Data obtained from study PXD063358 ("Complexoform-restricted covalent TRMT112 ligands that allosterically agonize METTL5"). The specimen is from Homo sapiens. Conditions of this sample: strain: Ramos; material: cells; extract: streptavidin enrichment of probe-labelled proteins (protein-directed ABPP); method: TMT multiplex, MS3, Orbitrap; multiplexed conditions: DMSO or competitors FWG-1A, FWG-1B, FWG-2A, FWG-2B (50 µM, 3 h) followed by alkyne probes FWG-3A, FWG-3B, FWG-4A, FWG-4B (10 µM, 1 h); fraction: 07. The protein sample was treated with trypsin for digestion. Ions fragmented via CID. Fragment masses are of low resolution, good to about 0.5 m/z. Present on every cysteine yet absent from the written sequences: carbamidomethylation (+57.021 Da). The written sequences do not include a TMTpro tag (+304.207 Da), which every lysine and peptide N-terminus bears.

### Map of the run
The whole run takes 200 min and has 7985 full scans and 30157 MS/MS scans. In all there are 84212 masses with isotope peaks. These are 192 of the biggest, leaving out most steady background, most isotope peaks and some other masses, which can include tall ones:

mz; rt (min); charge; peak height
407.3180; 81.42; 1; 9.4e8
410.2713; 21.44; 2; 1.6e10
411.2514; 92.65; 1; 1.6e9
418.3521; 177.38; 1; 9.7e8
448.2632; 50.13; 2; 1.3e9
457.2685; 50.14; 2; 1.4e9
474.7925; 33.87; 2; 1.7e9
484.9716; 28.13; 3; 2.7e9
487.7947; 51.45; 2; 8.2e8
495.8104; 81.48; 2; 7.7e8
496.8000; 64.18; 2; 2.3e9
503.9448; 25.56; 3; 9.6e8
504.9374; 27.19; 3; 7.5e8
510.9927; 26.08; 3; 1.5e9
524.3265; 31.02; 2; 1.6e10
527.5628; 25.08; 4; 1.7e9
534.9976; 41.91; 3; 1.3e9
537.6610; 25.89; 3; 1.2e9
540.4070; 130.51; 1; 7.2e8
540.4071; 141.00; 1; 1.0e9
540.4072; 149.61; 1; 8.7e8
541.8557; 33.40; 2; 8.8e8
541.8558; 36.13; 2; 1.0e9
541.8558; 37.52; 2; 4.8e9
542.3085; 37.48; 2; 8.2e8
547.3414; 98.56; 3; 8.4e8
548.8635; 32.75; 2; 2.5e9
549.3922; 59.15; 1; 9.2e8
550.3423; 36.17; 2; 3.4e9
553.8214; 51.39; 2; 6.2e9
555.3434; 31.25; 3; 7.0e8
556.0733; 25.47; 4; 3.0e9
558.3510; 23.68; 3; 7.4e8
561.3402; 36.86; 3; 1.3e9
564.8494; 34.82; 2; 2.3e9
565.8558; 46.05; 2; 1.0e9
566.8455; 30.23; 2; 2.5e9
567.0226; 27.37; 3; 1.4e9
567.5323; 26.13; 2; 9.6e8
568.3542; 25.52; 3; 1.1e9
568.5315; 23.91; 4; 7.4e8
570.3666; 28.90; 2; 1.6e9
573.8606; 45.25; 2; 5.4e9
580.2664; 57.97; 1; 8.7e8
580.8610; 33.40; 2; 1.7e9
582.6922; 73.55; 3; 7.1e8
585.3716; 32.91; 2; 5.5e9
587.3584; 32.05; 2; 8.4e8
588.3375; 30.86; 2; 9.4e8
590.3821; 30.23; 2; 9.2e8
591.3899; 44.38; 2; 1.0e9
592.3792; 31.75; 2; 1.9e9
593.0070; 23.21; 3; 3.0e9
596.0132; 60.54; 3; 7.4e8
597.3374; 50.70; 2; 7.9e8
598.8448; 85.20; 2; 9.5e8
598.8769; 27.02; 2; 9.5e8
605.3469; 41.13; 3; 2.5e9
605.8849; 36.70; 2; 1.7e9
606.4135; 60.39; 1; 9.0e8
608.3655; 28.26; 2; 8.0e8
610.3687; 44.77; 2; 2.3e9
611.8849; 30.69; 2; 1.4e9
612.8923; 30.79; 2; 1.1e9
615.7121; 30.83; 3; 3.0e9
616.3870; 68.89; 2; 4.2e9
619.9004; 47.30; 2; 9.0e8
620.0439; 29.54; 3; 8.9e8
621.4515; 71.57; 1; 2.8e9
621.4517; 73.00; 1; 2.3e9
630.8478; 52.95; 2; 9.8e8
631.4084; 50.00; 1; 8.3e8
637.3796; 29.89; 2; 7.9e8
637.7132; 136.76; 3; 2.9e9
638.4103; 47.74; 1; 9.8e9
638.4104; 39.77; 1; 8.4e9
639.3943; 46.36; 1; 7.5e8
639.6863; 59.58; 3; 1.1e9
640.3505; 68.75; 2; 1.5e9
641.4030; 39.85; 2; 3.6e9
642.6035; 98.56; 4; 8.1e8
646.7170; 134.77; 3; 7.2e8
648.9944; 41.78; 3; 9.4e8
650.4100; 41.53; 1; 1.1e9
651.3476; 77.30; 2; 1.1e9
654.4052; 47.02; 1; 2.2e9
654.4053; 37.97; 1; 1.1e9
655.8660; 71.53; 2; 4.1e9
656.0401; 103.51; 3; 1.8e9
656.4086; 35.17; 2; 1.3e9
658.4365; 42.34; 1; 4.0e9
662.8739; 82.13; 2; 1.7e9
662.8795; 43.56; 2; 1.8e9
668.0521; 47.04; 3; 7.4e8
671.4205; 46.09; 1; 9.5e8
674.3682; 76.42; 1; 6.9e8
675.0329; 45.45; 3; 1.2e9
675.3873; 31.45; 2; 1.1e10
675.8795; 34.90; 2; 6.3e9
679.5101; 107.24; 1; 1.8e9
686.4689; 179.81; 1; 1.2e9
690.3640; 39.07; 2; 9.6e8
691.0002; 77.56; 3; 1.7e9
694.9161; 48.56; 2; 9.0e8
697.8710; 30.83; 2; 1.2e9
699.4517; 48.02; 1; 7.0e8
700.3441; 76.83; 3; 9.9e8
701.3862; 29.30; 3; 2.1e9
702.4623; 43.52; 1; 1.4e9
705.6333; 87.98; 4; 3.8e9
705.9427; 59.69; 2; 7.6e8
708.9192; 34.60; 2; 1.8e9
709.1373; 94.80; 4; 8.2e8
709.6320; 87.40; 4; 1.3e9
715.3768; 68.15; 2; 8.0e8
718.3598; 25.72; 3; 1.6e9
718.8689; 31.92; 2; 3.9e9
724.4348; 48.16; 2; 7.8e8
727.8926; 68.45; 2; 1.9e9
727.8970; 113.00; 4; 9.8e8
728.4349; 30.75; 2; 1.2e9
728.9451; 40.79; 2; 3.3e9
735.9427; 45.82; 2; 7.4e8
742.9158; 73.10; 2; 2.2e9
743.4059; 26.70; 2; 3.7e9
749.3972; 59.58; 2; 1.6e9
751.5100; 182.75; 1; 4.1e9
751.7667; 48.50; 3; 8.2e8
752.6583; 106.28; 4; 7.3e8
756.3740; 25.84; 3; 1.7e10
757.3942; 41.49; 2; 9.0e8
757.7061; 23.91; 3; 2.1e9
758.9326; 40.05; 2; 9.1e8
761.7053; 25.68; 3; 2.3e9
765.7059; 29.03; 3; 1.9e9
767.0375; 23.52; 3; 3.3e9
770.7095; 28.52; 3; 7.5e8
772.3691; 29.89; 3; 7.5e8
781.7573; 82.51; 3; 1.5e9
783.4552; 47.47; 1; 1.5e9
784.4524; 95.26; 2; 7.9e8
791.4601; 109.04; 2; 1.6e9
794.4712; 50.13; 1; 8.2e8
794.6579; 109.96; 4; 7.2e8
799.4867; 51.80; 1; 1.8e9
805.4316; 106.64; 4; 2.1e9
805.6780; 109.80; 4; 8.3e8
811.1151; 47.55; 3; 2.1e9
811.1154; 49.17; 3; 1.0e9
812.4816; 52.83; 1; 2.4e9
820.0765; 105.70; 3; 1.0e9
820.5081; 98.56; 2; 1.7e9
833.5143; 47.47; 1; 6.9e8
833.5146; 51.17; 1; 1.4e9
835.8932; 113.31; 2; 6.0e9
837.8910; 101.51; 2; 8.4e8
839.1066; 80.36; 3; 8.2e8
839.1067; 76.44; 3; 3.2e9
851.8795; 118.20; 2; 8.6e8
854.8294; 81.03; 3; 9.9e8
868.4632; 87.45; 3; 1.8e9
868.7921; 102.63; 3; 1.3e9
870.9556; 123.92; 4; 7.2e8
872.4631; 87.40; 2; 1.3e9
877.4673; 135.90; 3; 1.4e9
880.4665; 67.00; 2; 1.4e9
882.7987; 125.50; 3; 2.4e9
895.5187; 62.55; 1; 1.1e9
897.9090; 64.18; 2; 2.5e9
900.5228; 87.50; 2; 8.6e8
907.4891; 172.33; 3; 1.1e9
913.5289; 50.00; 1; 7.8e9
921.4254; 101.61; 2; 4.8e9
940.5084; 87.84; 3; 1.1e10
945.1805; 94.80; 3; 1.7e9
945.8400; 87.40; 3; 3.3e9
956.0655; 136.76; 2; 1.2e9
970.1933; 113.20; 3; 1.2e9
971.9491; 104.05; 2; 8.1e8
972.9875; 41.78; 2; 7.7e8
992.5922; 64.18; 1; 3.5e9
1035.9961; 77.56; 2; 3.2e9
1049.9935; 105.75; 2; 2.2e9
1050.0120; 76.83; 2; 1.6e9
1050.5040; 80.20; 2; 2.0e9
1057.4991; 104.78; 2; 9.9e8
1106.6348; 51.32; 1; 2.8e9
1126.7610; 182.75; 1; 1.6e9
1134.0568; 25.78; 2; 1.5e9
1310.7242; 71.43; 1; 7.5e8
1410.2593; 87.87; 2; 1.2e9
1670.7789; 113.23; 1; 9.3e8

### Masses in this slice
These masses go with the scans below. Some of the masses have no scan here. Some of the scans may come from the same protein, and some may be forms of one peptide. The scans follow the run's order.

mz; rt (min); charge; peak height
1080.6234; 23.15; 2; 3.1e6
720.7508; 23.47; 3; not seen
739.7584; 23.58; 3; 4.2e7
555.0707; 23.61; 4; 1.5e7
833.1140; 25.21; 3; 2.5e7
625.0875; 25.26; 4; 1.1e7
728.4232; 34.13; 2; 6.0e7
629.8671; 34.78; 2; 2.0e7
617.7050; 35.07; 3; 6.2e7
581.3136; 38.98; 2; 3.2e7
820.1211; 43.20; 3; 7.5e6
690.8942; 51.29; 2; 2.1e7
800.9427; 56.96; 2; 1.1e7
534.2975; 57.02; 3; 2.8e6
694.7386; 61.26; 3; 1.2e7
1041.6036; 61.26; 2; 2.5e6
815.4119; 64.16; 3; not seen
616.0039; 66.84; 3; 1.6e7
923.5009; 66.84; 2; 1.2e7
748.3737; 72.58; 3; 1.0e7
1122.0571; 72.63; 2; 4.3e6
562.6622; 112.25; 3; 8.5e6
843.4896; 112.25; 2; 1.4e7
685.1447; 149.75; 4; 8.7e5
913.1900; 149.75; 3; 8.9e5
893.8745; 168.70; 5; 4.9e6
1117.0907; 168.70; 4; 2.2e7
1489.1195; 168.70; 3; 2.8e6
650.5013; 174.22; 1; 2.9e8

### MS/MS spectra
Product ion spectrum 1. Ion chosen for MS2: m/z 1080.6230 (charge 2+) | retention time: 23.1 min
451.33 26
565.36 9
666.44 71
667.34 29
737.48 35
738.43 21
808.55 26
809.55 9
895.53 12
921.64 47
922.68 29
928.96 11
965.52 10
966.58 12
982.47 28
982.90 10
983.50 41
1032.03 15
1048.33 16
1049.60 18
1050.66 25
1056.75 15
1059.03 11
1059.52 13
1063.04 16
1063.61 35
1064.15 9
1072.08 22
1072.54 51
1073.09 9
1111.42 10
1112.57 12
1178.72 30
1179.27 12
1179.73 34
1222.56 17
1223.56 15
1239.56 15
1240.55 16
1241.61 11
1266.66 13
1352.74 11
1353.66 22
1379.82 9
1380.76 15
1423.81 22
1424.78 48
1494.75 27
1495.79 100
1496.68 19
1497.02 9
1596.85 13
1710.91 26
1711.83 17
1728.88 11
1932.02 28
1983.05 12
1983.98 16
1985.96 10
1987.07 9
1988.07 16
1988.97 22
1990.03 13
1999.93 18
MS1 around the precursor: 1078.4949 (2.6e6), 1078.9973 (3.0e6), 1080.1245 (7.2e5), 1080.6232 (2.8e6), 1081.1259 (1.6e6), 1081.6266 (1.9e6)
Peak identities:
451.33,y1
565.36,y2
666.44,y3
667.34,y3 isotope
737.48,b1
738.43,b1 isotope
808.55,b2
809.55,b2 isotope
895.53,y5
921.64,b3
922.68,b3 isotope
965.52,y6-NH3
982.47,y6
1049.60,b4
1072.54,precursor-NH3++
1111.42,y7
1178.72,b5
1222.56,y8-NH3
1223.56,y8-NH3 isotope
1239.56,y8
1352.74,y9
1379.82,b7
1423.81,y10
1494.75,b8
Interpretation: KAIQESNDTNK
How sure: 99%

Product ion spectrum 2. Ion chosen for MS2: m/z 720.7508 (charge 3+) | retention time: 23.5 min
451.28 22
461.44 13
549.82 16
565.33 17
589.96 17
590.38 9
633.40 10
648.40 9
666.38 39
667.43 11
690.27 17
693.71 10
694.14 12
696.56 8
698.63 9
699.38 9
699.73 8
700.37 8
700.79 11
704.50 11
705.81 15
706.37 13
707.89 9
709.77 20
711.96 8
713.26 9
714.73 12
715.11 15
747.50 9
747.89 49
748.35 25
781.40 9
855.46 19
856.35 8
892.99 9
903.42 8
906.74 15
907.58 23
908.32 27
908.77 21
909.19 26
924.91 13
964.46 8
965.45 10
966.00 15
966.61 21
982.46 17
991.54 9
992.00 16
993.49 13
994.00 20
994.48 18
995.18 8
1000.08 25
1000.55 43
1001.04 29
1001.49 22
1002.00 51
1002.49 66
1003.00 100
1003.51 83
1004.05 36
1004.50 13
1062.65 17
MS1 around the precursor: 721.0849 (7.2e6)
The same neutral mass as scan 1, at another charge and at about the same time. Recurring here: that scan's y1, y2, y3 and y6.
Peak identities:
451.28,y1
461.44,b3++
565.33,y2
589.96,b5++
633.40,b6++
648.40,y3-H2O
666.38,y3
667.43,y3 isotope
747.89,b8++
781.40,y4
855.46,b10++
964.46,y6-H2O
982.46,y6
Interpretation: KAIQESNDTNK
How sure: 99%

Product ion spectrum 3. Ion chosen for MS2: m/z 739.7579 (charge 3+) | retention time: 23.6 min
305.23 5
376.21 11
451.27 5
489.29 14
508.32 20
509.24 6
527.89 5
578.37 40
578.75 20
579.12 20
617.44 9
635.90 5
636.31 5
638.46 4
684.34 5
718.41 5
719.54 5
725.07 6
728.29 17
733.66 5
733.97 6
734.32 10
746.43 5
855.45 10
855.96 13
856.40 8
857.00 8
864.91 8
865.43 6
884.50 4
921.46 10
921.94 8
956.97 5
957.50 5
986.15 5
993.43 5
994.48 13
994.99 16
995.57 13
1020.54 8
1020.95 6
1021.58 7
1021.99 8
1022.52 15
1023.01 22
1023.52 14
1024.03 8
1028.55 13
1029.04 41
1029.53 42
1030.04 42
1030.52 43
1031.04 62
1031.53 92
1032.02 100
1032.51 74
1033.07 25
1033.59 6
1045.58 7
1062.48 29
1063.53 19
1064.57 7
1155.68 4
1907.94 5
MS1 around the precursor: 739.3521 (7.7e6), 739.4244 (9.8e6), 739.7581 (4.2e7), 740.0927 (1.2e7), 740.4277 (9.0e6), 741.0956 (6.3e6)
Peak identities:
376.21,b1
451.27,y1
489.29,b2
508.32,y2
509.24,y2 isotope
527.89,y4++
578.37,y5++
617.44,b3
636.31,y6++
718.41,a4
728.29,b4-H2O or y8-NH3++
733.97,precursor-H2O+++
746.43,b4
855.45,b10++
864.91,y10++
921.46,y11++
1045.58,b7-NH3
1062.48,b7
1063.53,b7 isotope
1155.68,y5
Interpretation: AIQESNDTNKGK
How sure: 99%

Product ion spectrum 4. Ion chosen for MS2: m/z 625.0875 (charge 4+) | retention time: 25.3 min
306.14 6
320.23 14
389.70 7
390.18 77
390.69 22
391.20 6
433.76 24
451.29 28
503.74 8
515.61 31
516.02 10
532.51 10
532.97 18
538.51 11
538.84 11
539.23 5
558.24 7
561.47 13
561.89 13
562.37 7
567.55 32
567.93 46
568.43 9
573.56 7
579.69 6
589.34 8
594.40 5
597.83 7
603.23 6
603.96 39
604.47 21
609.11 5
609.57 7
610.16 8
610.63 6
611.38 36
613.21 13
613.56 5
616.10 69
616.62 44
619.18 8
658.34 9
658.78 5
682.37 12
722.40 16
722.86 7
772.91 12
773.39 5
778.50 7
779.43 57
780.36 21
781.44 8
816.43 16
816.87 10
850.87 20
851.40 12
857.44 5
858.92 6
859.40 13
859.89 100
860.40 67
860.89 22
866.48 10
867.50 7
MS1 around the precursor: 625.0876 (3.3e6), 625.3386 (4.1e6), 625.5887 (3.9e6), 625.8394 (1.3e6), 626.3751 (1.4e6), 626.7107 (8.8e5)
Peak identities:
390.18,y4++
433.76,y5++
451.29,y1
594.40,y2-NH3
609.11,b9++
611.38,y2
658.34,b10++
682.37,y3
722.40,b11++
772.91,b12++
779.43,y4
780.36,y4 isotope
816.43,b13++
859.89,b14++
866.48,y5
867.50,y5 isotope
Interpretation: RGPEVTSQGVQTSSPACK
How sure: 99%

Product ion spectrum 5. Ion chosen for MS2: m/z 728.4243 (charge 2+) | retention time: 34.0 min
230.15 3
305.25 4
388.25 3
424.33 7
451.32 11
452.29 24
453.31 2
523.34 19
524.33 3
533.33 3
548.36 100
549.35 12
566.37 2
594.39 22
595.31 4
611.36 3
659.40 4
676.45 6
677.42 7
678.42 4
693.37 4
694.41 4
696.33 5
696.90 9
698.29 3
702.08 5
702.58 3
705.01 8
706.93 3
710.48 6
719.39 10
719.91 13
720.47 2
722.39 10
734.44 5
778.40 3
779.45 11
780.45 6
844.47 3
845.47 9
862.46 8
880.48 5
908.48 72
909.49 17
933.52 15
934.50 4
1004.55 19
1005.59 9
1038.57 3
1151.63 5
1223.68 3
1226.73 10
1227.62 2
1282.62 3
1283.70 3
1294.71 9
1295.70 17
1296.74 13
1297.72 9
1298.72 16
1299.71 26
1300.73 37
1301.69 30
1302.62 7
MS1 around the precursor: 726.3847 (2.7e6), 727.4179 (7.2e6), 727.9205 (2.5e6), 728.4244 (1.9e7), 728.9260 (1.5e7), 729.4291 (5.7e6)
Peak identities:
424.33,a1
451.32,y1
452.29,b1
453.31,b1 isotope
523.34,b2
524.33,b2 isotope
548.36,y2
549.35,y2 isotope
566.37,a3
594.39,b3
595.31,b3 isotope
659.40,y3-H2O
677.42,y3
678.42,y3 isotope
694.41,a4
719.39,precursor-H2O++
722.39,b4
734.44,y4
779.45,b5
780.45,b5 isotope
844.47,y5-H2O
845.47,y5-NH3
862.46,y5
880.48,a6
908.48,b6
909.49,b6 isotope
933.52,y6
934.50,y6 isotope
1004.55,y7
Interpretation: FAAQGEPK
How sure: 99%

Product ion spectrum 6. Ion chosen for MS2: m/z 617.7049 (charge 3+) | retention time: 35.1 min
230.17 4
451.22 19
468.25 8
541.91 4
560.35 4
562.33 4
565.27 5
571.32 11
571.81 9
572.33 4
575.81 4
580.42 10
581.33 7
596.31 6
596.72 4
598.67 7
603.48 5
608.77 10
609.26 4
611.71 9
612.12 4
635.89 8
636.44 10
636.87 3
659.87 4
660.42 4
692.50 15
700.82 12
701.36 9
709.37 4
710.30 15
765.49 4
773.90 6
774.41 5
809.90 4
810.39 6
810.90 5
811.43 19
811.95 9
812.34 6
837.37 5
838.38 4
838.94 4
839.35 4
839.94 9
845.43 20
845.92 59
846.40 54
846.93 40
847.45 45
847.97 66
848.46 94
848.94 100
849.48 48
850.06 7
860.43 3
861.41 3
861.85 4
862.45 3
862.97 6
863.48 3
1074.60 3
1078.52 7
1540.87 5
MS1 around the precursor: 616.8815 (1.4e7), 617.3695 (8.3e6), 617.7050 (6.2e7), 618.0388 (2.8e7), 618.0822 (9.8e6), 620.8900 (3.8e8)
Peak identities:
451.22,y1
468.25,b1
571.32,y4++
580.42,y2
611.71,precursor-H2O+++
635.89,y5++
700.82,b6++
709.37,y3
710.30,b3
Interpretation: YLEKEEK
How sure: 90%

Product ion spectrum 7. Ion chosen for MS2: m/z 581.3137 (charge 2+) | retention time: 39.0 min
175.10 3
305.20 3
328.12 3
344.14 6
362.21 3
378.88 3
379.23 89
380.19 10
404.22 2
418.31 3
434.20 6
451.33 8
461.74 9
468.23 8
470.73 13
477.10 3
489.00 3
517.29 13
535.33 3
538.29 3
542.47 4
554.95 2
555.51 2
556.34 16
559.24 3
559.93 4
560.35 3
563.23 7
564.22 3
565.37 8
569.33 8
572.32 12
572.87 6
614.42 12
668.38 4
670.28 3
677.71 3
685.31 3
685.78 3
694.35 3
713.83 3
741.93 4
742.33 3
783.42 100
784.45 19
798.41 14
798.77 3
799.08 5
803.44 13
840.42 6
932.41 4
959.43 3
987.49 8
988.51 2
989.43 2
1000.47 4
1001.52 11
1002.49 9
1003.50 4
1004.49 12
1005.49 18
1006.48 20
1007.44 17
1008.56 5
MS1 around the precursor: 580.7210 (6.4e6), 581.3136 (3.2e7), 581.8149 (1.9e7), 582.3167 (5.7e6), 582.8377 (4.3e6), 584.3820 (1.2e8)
Peak identities:
175.10,y1
305.20,y2-NH3
362.21,y3-NH3
379.23,y3
380.19,y3 isotope
468.23,b1
569.33,b2
572.32,precursor-H2O++
668.38,b3
694.35,y6
783.42,b4
784.45,b4 isotope
840.42,b5
987.49,b6
988.51,b6 isotope
Interpretation: YTVDGFR
How sure: 98%

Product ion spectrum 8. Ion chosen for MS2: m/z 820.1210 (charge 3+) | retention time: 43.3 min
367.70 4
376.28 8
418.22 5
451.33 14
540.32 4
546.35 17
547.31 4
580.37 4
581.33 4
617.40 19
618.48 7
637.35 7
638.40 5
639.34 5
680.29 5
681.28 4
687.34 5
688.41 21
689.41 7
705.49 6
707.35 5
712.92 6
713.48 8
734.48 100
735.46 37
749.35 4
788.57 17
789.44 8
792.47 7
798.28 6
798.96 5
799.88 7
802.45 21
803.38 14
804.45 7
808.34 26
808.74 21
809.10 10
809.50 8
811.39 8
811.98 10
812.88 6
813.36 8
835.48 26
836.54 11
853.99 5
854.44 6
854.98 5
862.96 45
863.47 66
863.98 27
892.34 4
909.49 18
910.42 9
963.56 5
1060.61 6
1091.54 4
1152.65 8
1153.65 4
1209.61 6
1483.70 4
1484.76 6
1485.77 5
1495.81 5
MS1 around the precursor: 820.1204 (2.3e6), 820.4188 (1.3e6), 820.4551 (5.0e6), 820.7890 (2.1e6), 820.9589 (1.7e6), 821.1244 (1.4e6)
Peak identities:
367.70,y4++
376.28,b1
418.22,y5++
451.33,y1
546.35,b3
547.31,b3 isotope
580.37,y2
617.40,b4
618.48,b4 isotope
637.35,y3
688.41,b5
712.92,b13++
734.48,y4
735.46,y4 isotope
788.57,a6
835.48,y5
836.54,y5 isotope
853.99,b16-H2O++
862.96,b16++
963.56,y6
1091.54,y8
1152.65,b10
1153.65,b10 isotope
1495.81,b14
Interpretation: AGLAAQPPAASQGAQTPGEK
How sure: 99%

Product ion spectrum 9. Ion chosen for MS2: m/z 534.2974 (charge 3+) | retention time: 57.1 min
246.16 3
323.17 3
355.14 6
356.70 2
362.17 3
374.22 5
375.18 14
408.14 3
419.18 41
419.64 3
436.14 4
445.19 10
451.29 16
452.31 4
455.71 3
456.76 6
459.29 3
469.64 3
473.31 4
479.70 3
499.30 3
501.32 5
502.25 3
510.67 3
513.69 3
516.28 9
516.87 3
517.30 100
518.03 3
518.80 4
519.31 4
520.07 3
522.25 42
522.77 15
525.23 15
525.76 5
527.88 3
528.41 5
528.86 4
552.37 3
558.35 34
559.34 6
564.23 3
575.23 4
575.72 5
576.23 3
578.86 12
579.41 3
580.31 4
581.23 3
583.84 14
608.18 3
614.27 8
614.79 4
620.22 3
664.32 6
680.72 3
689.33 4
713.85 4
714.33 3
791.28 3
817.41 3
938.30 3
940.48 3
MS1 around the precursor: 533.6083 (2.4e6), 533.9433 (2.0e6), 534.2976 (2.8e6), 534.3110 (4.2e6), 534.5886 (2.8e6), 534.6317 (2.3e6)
Peak identities:
246.16,y2
362.17,b1
374.22,y3
445.19,y4
459.29,b2
522.25,y9++ or b7++
558.35,y5 or b3
578.86,b8++
689.33,y6
817.41,y7
Interpretation: GPVPEQMLAQAR
How sure: 98%

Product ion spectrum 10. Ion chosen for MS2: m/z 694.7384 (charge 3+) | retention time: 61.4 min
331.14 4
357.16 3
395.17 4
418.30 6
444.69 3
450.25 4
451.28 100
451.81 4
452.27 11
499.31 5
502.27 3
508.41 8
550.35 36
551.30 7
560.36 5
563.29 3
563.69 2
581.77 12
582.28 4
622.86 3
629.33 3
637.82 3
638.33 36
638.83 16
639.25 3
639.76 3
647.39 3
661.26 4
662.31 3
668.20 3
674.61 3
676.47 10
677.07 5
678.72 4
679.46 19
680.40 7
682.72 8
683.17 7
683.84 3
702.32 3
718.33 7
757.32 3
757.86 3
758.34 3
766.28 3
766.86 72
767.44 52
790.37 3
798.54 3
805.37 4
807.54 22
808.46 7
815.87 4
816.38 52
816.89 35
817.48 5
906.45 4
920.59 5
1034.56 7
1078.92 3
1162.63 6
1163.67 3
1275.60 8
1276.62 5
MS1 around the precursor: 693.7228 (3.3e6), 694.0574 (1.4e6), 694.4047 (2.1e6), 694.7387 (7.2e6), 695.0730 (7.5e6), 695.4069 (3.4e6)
Peak identities:
418.30,b1
451.28,y1
550.35,y2
551.30,y2 isotope
560.36,b3
581.77,b9++
638.33,b10++
647.39,b4
679.46,y3
680.40,y3 isotope
766.86,b12++
805.37,b6
807.54,y4
808.46,y4 isotope
816.38,b13++
906.45,b7
920.59,y5
1034.56,b8
1162.63,b9
1163.67,b9 isotope
Interpretation: LAASASTQQLQEVK
How sure: 99%

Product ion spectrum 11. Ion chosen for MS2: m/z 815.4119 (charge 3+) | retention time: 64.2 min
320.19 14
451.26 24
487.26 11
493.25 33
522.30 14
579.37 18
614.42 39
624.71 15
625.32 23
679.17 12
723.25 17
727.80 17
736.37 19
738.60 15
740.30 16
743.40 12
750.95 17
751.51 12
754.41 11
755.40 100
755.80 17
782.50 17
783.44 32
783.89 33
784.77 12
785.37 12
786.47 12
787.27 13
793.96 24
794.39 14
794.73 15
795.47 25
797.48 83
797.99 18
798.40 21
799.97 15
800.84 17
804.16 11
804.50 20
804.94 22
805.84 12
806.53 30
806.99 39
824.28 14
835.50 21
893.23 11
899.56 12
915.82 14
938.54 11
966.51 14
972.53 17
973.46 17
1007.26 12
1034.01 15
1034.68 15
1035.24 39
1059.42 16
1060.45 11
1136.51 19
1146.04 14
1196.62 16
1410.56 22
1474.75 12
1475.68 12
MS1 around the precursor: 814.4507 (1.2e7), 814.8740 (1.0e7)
Peak identities:
614.42,y6
736.37,b5
786.47,y8
835.50,b6
915.82,b14++
972.53,y9 or b7
1059.42,y10
1060.45,y10 isotope
1196.62,y11
Interpretation: DGSTAVHFEHSWGDGVAVLR
How sure: 90%

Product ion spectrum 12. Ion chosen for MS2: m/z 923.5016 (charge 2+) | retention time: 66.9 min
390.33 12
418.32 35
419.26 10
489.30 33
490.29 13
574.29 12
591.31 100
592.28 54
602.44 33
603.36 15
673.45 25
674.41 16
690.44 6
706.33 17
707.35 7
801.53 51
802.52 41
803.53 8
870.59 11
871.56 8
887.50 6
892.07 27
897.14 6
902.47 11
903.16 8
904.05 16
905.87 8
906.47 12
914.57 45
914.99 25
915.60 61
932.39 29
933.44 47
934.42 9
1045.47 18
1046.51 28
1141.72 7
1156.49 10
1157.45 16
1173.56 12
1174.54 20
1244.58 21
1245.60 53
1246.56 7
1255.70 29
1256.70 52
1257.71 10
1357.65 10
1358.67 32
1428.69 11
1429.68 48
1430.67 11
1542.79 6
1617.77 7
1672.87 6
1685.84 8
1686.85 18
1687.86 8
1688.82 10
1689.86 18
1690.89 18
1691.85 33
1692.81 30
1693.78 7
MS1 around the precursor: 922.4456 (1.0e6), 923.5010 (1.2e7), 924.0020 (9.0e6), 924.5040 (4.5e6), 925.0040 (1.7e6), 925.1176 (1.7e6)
Peak identities:
390.33,a1
418.32,b1
419.26,b1 isotope
489.30,b2
490.29,b2 isotope
574.29,y6-NH3 or a3
591.31,y6
602.44,b3
603.36,b3 isotope
673.45,b4
706.33,y7
707.35,y7 isotope
801.53,b5
932.39,y9
1045.47,y10
1156.49,y11-NH3
1173.56,y11
1244.58,y12
1255.70,b9
1357.65,y13
1428.69,y14
Interpretation: LALAQLPEDGSQGSR
How sure: 99%

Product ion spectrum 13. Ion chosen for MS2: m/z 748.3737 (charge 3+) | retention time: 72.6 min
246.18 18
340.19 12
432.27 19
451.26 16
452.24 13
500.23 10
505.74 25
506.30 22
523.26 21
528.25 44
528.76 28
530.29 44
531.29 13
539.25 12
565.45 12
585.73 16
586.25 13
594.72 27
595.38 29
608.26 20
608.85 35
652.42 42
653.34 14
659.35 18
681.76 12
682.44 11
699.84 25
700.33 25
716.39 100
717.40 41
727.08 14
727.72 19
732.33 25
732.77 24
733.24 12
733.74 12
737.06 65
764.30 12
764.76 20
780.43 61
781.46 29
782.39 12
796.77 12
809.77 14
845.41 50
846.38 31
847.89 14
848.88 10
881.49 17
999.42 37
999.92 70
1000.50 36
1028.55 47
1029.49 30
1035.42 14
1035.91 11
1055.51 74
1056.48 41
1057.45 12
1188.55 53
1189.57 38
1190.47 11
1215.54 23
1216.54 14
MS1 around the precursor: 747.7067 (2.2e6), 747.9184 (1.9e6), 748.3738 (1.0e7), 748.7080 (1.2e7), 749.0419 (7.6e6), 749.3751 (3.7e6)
Peak identities:
246.18,y2
528.25,y10++
530.29,y5
531.29,y5 isotope
539.25,b2
608.26,y11++
652.42,b3
653.34,b3 isotope
659.35,y6
681.76,y12++
699.84,b9++
716.39,y7
717.40,y7 isotope
732.33,y13++
764.30,b10++
780.43,b4
781.46,b4 isotope
845.41,y8
846.38,y8 isotope
881.49,b5
999.92,b15++
1028.55,b6
1029.49,b6 isotope
1055.51,y10
1056.48,y10 isotope
1188.55,b7
1189.57,b7 isotope
1215.54,y11
1216.54,y11 isotope
Interpretation: FSIQTM(ox)CPIEGEGNIAR
How sure: 99%

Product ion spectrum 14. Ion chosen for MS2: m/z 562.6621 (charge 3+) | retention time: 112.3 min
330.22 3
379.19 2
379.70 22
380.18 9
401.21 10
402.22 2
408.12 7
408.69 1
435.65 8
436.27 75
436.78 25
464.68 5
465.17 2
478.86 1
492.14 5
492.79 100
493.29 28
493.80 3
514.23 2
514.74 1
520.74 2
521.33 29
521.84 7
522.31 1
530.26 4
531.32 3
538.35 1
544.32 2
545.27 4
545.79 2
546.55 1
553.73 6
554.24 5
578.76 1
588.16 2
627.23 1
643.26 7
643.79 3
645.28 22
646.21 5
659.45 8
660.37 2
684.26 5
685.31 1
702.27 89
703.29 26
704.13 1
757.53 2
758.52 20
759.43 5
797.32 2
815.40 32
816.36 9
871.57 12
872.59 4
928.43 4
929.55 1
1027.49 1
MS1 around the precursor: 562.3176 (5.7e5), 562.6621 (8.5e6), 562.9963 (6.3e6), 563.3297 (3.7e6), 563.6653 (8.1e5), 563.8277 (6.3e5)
Peak identities:
379.70,b4++
401.21,y3
402.22,y3 isotope
408.12,y7++
436.27,b5++
464.68,y8++
492.79,b6++
521.33,b7++
530.26,y4
645.28,y5
646.21,y5 isotope
659.45,b3
660.37,b3 isotope
684.26,y6-H2O
685.31,y6-H2O isotope
702.27,y6
703.29,y6 isotope
758.52,b4
759.43,b4 isotope
815.40,y7
816.36,y7 isotope
871.57,b5
872.59,b5 isotope
928.43,y8
929.55,y8 isotope
Interpretation: LIQVLIGDEPER
How sure: 99%

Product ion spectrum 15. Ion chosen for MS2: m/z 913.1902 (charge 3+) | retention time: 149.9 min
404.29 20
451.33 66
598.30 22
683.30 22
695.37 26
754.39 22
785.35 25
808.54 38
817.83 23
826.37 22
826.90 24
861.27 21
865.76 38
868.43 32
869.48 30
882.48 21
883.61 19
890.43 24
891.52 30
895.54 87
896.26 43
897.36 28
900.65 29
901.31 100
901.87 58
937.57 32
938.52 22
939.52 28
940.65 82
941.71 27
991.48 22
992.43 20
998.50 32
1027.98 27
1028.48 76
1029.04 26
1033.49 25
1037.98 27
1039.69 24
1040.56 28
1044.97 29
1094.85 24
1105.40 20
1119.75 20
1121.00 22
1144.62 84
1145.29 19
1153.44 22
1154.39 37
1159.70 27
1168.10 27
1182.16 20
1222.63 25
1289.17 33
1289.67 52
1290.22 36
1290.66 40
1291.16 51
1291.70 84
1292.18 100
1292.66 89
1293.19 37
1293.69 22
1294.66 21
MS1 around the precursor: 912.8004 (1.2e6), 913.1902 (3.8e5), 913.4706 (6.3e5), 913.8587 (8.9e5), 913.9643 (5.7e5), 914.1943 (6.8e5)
Peak identities:
404.29,b1
451.33,y1
598.30,b7++
695.37,b3
808.54,b4
901.31,y10++
937.57,b5
938.52,b5 isotope
940.65,y3
941.71,y3 isotope
1039.69,y4
1144.62,b14++
1168.10,y14++
Interpretation: VQYLEQEVEEFVGKK
How sure: 99%

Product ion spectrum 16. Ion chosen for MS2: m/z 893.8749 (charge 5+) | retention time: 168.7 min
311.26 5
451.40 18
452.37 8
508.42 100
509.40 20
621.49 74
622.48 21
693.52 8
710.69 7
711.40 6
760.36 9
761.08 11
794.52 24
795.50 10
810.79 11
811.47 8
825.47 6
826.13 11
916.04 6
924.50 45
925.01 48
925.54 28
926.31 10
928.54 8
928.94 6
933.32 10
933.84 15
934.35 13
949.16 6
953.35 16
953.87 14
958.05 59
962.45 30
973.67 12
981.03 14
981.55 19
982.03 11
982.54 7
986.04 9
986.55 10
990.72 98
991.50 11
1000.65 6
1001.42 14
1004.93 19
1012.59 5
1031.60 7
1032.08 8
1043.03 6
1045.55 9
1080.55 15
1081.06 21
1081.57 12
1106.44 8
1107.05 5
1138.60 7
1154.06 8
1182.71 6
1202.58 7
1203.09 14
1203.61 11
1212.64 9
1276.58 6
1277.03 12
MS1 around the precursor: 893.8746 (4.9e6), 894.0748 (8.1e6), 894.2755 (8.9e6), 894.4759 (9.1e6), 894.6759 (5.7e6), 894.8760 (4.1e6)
Peak identities:
311.26,y3++
451.40,y1
508.42,y2
509.40,y2 isotope
621.49,y3
622.48,y3 isotope
693.52,b3
794.52,b4
795.50,b4 isotope
825.47,y13++
924.50,b14++
1031.60,y17++
1154.06,y19++
1203.09,b19++
Interpretation: M(ox)IQTPDADLDVTNIIQADEPTTLTTNALDLNSVLGK
How sure: 90%

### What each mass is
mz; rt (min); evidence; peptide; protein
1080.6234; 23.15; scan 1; KAIQESNDTNK; C18orf32
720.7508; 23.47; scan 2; KAIQESNDTNK; C18orf32
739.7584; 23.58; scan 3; AIQESNDTNKGK; C18orf32
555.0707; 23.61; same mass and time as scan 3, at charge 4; AIQESNDTNKGK; C18orf32
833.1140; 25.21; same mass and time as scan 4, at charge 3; RGPEVTSQGVQTSSPACK; ATXN2
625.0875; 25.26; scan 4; RGPEVTSQGVQTSSPACK; ATXN2
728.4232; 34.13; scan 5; FAAQGEPK; SLC25A19
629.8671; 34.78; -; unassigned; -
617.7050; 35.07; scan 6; YLEKEEK; SPTLC1
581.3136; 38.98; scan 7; YTVDGFR; MARS2
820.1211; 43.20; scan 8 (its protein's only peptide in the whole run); AGLAAQPPAASQGAQTPGEK; SAYSD1 (rests on one peptide)
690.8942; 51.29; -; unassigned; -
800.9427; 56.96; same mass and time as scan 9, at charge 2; GPVPEQMLAQAR; TEDC1
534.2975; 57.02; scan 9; GPVPEQMLAQAR; TEDC1
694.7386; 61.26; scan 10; LAASASTQQLQEVK; KIF20A
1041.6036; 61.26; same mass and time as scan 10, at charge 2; LAASASTQQLQEVK; KIF20A
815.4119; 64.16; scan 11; DGSTAVHFEHSWGDGVAVLR; CPT2
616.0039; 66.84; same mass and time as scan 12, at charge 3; LALAQLPEDGSQGSR; TEDC1
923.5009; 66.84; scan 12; LALAQLPEDGSQGSR; TEDC1
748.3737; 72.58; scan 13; FSIQTM(ox)CPIEGEGNIAR; AIMP2
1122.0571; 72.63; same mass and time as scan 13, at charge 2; FSIQTM(ox)CPIEGEGNIAR; AIMP2
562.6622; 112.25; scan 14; LIQVLIGDEPER; HGH1
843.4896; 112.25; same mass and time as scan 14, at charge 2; LIQVLIGDEPER; HGH1
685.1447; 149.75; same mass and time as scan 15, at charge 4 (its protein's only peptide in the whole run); VQYLEQEVEEFVGKK; BAG4 (rests on one peptide)
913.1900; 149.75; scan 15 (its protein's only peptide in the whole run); VQYLEQEVEEFVGKK; BAG4 (rests on one peptide)
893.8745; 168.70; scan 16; M(ox)IQTPDADLDVTNIIQADEPTTLTTNALDLNSVLGK; AIMP2
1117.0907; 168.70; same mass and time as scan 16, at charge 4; M(ox)IQTPDADLDVTNIIQADEPTTLTTNALDLNSVLGK; AIMP2
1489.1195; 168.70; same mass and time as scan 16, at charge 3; M(ox)IQTPDADLDVTNIIQADEPTTLTTNALDLNSVLGK; AIMP2
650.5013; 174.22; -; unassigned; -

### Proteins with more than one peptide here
- Scans 1, 2 and 3: 2 peptides of UPF0729 protein C18orf32 (C18orf32, Q8TCD1). These scans cover residues 39-51 of its 76 residues.
- Scans 9 and 12: 2 peptides of Tubulin epsilon and delta complex protein 1 (TEDC1, Q86SX3). These scans cover residues 94-108 and 121-132 of its 495 residues.
- Scans 13 and 16: 2 peptides of Aminoacyl tRNA synthase complex-interacting multifunctional protein 2 (AIMP2, Q13155). These scans cover residues 79-114 and 199-215 of its 320 residues.